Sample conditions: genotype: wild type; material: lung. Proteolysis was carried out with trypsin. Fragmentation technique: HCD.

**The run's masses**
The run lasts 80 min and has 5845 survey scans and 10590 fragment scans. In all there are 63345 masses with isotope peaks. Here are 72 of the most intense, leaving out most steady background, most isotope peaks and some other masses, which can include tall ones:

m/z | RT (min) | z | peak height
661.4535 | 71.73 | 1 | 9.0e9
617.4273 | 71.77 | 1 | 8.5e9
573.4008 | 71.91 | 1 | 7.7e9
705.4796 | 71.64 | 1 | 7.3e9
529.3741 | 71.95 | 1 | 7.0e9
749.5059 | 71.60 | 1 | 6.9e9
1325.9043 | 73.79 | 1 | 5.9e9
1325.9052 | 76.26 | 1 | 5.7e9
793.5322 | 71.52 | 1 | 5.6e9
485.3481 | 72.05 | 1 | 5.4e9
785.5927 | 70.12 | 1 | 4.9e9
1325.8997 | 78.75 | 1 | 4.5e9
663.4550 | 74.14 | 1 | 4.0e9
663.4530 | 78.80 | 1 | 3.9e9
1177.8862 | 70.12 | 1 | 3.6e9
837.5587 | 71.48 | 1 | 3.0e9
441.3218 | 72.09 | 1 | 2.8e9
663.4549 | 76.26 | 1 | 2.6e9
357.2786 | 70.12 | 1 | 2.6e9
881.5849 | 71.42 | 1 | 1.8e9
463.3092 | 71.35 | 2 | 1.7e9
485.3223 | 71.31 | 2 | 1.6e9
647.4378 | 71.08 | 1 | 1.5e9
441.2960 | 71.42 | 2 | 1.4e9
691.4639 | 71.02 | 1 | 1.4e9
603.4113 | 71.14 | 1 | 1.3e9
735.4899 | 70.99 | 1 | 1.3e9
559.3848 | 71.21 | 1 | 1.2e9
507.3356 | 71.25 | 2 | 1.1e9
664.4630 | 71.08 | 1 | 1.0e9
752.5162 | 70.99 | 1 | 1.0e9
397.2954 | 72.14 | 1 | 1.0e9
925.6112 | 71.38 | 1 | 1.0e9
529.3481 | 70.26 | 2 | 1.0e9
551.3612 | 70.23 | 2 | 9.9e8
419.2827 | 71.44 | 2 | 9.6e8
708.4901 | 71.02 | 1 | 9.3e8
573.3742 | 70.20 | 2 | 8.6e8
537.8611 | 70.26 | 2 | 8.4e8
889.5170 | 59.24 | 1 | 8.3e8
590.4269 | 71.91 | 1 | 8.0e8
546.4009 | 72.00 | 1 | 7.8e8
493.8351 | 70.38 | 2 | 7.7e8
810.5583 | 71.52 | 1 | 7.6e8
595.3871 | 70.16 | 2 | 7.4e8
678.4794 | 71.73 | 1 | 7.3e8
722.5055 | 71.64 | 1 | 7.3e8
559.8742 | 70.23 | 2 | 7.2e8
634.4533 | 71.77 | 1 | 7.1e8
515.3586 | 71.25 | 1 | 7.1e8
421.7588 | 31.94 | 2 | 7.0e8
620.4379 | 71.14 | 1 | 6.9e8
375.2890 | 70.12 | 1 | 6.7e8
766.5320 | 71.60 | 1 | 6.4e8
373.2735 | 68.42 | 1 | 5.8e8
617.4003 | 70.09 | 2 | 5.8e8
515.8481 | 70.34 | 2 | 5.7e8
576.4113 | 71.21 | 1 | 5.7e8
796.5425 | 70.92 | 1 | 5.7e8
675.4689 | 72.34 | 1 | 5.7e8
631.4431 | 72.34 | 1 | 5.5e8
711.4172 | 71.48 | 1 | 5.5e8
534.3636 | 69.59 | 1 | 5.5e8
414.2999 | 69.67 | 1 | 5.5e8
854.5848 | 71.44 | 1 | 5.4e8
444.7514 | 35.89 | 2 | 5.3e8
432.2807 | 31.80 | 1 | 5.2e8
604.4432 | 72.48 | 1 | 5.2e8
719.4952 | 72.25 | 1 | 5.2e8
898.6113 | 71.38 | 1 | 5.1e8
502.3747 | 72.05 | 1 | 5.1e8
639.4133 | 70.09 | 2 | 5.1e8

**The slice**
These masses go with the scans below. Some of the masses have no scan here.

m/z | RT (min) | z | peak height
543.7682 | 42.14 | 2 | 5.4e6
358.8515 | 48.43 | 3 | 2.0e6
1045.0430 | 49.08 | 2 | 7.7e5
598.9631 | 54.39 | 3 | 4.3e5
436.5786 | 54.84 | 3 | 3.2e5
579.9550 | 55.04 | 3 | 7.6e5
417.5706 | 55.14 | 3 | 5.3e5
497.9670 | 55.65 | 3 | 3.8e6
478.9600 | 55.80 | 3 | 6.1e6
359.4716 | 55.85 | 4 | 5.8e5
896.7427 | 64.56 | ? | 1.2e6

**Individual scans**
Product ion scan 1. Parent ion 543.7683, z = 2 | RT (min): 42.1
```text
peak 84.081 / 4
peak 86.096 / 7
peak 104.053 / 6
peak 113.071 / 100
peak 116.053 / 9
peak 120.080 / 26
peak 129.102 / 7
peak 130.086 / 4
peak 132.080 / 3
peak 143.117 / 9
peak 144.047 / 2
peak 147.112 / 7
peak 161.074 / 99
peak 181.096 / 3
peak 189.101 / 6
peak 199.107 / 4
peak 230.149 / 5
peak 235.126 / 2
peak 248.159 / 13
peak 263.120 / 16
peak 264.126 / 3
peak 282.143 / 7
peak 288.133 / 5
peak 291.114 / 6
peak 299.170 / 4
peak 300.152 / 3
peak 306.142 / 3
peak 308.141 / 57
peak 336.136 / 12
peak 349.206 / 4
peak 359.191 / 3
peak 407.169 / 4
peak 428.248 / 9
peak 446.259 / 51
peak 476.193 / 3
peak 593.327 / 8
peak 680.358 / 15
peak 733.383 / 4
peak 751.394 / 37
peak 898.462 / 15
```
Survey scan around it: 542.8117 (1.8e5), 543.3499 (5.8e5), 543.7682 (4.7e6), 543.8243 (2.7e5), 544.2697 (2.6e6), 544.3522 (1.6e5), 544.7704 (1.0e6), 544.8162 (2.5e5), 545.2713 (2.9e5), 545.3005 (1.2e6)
Candidate: [Carbamidomethyl]-MFASFPTTK
Match confidence: probable, 85%
Could also be: M[Carbamidomethyl]FASFPTTK (outside chance, 5%)
Explained peaks (best match):
  84.08 imm(K-NH3)
  104.05 imm(M)
  120.08 imm(F)
  129.10 y1-H2O
  130.09 y1-NH3
  147.11 y1
  161.07 a1
  181.10 int. PT-H2O
  199.11 int. PT
  230.15 y2-H2O
  248.16 y2
  282.14 int. PTT-H2O
  288.13 int. FAS-H2O
  300.15 int. PTT
  306.14 int. FAS
  308.14 a2
  336.14 b2
  349.21 y3
  407.17 b3
  428.25 y4-H2O
  446.26 y4
  476.19 b4-H2O
  593.33 y5
  680.36 y6
  733.38 y7-H2O
  751.39 y7
  898.46 y8

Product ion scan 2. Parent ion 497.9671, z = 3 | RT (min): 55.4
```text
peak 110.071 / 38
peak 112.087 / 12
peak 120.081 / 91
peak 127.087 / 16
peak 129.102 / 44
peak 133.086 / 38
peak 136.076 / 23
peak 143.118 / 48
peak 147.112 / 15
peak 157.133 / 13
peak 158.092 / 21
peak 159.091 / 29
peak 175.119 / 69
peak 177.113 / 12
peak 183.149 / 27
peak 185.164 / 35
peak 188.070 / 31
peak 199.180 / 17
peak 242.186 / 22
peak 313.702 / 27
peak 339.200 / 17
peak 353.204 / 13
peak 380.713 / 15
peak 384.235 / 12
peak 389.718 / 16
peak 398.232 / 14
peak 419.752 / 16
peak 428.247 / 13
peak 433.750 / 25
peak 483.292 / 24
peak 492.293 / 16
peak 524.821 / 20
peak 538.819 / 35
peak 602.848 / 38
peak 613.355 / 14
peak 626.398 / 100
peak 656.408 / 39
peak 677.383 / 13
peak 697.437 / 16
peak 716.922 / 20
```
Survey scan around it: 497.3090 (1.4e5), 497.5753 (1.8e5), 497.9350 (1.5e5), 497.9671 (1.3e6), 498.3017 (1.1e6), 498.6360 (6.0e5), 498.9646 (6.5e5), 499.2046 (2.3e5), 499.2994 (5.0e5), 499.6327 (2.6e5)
Candidate: [Carbamidomethyl]-RRPLNTAPIQLR
Match confidence: outside chance, 35%
Could also be: something else (favoured, 65%)
Explained peaks:
  112.09 imm(R-NH3)
  158.09 y1-NH3
  175.12 y1
  313.70 y5^2+
  339.20 int. PIQ
  353.20 b2-NH3
  389.72 b6-NH3^2+
  398.23 b6^2+
  433.75 b7^2+
  492.29 p-NH3^3+
  538.82 b9^2+
  602.85 b10^2+
  626.40 y5
  677.38 b5-NH3
  697.44 y6

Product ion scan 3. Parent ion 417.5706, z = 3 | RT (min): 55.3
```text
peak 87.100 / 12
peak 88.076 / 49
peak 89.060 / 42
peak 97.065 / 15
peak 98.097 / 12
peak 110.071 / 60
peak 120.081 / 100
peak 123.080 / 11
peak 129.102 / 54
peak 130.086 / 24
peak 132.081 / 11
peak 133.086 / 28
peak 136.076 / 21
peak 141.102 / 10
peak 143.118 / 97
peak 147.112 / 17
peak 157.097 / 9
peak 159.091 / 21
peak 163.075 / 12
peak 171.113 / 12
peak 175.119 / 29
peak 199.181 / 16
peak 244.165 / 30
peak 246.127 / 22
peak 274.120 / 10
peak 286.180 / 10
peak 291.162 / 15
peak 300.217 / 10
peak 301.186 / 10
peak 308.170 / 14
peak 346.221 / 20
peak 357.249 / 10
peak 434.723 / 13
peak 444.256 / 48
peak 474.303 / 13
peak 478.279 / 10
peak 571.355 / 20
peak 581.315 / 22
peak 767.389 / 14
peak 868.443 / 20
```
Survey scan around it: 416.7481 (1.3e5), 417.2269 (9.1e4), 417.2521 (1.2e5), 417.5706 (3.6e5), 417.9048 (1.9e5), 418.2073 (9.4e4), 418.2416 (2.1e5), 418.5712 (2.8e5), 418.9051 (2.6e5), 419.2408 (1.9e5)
Candidate: VGIITWHPTAR
Match confidence: secure, 99%
Explained peaks:
  110.07 imm(H)
  129.10 a2
  157.10 b2
  159.09 imm(W)
  175.12 y1
  291.16 y5^2+
  434.72 y7^2+
  444.26 y4
  581.32 y5
  767.39 y6
  868.44 y7

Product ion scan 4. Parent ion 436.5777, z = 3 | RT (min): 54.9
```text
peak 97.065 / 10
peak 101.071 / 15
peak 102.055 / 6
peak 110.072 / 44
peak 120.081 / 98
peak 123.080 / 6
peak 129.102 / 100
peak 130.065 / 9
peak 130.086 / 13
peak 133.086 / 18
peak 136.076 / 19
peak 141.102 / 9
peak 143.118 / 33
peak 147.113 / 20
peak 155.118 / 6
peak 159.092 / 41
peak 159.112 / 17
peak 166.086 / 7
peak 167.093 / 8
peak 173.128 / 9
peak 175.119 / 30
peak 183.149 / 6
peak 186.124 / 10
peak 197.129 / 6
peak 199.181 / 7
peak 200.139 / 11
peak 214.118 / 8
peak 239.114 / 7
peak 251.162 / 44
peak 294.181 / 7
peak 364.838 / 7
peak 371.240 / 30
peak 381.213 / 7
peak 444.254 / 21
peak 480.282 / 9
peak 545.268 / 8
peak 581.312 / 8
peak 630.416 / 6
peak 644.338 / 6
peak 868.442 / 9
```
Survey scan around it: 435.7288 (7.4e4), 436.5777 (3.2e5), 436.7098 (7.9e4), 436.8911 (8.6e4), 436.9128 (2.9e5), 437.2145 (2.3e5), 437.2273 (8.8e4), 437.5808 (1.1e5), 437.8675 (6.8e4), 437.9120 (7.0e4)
Relative to scan 3, this peptide measures about 57.02 Da heavier. Shared peaks include that scan's y1, y4, y5 and y7. Moved by the same mass: scan 3's b2 to 214.12.
Candidate: [Carbamidomethyl]-VGIITWHPTAR
Match confidence: uncertain, 50%
Could also be: something else (uncertain, 50%)
Explained peaks:
  110.07 imm(H)
  129.10 a1
  159.09 imm(W)
  175.12 y1
  186.12 a2
  214.12 b2
  444.25 y4
  581.31 y5
  868.44 y7

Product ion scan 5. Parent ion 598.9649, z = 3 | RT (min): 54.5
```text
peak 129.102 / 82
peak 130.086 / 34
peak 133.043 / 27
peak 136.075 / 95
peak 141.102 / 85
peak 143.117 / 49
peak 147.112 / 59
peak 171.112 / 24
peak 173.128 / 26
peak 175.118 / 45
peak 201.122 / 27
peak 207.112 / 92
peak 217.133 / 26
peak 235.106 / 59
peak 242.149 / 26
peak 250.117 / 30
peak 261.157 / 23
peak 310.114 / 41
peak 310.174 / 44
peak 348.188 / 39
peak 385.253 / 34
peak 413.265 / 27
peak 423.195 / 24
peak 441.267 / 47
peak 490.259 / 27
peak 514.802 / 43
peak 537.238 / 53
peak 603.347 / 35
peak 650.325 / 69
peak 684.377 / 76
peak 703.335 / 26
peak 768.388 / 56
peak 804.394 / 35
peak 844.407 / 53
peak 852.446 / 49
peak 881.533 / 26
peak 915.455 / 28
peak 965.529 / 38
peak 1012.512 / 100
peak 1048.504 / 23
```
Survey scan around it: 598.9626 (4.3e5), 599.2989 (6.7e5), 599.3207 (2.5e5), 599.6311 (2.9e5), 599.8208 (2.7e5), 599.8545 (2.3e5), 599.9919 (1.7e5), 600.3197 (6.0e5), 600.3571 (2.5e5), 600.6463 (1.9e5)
Candidate: [Carbamidomethyl]-DHINLPGFC[Carbamidomethyl]GQNPLR
Match confidence: outside chance, 30%
Could also be: DH[Carbamidomethyl]INLPGFC[Carbamidomethyl]GQNPLR (outside chance, 5%); something else (favoured, 65%)
Explained peaks (best match):
  133.04 imm(C(cam))
  175.12 y1
  310.11 b2
  385.25 y3
  423.20 b3
  537.24 b4
  650.33 b5
  684.38 y6
  804.39 b7
  844.41 y7
  1048.50 y9

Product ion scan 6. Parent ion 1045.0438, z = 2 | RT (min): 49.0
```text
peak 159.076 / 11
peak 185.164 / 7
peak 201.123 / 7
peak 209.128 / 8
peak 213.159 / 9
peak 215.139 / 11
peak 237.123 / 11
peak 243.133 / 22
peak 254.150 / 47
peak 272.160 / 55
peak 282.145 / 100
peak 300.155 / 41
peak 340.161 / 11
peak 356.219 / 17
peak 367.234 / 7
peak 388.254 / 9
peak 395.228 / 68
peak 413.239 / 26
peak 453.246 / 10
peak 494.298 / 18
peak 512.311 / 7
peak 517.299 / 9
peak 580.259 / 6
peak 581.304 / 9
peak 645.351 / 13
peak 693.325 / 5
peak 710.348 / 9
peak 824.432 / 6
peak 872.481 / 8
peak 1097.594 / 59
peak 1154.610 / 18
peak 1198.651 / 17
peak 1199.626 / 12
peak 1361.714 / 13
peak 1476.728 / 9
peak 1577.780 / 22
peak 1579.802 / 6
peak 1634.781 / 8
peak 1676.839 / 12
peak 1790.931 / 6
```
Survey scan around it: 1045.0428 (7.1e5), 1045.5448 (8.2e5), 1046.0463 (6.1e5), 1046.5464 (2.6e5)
Candidate: E[Carbamidomethyl]IIVTDYTPQNLQELQK
Match confidence: outside chance, 35%
Could also be: [Carbamidomethyl]-EIIVTDYTPQNLQELQK (outside chance, 15%); something else (uncertain, 50%)
Explained peaks (best match):
  159.08 a1
  185.16 int. IV-CO
  201.12 int. VT
  213.16 int. IV
  215.14 int. EL-CO
  243.13 int. EL
  272.16 a2
  282.15 b2-H2O
  300.16 b2
  340.16 int. PQN
  388.25 y3
  395.23 b3-H2O
  413.24 b3
  453.25 int. PQNL
  494.30 b4-H2O
  512.31 b4
  517.30 y4
  581.30 int. PQNLQ
  645.35 y5
  710.35 int. PQNLQE
  872.48 y7
  1097.59 y9
  1198.65 y10
  1361.71 y11
  1476.73 y12
  1577.78 y13
  1676.84 y14

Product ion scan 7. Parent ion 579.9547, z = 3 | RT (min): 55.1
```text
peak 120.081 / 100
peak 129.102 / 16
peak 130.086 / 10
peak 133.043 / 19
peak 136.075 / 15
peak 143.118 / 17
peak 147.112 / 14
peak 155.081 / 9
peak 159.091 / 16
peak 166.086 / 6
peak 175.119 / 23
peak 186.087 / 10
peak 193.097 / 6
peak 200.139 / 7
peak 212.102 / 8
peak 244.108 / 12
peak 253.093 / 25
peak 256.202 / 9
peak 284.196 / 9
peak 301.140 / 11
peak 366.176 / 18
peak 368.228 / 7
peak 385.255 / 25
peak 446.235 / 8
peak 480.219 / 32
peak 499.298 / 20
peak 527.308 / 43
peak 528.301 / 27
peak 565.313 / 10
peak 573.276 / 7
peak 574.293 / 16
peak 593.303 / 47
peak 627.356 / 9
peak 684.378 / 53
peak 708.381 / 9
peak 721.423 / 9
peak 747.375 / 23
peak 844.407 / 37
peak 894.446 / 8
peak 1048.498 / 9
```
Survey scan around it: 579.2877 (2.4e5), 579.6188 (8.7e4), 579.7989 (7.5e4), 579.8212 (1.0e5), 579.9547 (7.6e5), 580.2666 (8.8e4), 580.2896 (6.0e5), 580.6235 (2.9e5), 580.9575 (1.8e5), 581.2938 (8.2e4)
Candidate: DHINLPGFC[Carbamidomethyl]GQNPLR
Match confidence: secure, 99%
Explained peaks:
  120.08 imm(F)
  133.04 imm(C(cam))
  155.08 int. PG
  175.12 y1
  186.09 int. GQ
  212.10 int. NP
  253.09 b2
  366.18 b3
  368.23 y3-NH3
  385.26 y3
  480.22 b4
  499.30 y4
  573.28 y10^2+
  593.30 b5
  627.36 y5
  684.38 y6
  747.38 b7
  844.41 y7
  894.45 b8
  1048.50 y9

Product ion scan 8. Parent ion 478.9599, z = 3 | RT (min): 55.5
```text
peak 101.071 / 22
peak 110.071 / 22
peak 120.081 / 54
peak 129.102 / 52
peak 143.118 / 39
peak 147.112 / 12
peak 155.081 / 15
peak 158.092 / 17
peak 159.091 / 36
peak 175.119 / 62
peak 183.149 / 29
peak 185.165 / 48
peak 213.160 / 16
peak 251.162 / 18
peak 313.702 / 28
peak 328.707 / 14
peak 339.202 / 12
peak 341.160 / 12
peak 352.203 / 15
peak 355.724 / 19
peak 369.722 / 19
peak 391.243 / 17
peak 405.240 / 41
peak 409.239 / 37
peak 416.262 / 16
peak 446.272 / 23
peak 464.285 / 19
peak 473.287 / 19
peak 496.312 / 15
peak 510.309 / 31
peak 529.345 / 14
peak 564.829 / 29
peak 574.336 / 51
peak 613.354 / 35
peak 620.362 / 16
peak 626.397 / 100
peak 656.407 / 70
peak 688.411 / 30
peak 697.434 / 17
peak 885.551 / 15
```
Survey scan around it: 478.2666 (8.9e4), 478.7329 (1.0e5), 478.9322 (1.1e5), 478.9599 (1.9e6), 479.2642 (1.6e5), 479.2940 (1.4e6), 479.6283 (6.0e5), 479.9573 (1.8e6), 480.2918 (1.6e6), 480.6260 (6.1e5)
Candidate: RRPLNTAPIQLR
Match confidence: secure, 99%
Explained peaks:
  101.07 imm(Q)
  158.09 y1-NH3
  175.12 y1
  313.70 y5^2+
  339.20 int. PIQ
  369.72 b6^2+
  405.24 b7^2+
  416.26 y3
  473.29 p-NH3^3+
  510.31 b9^2+
  529.35 y4
  574.34 b10^2+
  620.36 b5-NH3
  626.40 y5
  697.43 y6

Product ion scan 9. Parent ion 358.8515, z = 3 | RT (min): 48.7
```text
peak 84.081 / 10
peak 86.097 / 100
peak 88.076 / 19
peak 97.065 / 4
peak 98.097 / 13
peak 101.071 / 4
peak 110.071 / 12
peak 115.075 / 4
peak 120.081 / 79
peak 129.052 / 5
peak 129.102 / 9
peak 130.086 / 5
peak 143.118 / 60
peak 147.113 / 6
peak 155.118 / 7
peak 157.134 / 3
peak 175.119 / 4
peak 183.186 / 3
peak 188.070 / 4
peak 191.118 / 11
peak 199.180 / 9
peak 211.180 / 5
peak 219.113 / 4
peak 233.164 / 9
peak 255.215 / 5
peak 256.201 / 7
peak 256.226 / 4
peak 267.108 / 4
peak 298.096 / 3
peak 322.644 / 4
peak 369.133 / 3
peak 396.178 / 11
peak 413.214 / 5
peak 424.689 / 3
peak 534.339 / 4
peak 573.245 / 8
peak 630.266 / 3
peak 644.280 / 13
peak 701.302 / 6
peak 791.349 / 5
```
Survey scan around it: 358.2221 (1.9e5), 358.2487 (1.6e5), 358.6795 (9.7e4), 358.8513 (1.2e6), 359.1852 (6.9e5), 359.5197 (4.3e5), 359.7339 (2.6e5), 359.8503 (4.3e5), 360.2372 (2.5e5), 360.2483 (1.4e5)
Candidate: no reliable match

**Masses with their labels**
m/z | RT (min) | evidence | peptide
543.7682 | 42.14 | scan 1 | [Carbamidomethyl]-MFASFPTTK (site uncertain)
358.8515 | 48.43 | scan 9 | unassigned
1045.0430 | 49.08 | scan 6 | E[Carbamidomethyl]IIVTDYTPQNLQELQK (only a guess)
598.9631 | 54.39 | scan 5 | [Carbamidomethyl]-DHINLPGFC[Carbamidomethyl]GQNPLR (only a guess)
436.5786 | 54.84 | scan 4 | [Carbamidomethyl]-VGIITWHPTAR (uncertain)
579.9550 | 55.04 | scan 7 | DHINLPGFC[Carbamidomethyl]GQNPLR
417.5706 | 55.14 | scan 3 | VGIITWHPTAR
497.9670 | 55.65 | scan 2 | [Carbamidomethyl]-RRPLNTAPIQLR (only a guess)
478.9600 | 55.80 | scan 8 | RRPLNTAPIQLR
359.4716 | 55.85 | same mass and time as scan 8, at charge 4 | RRPLNTAPIQLR
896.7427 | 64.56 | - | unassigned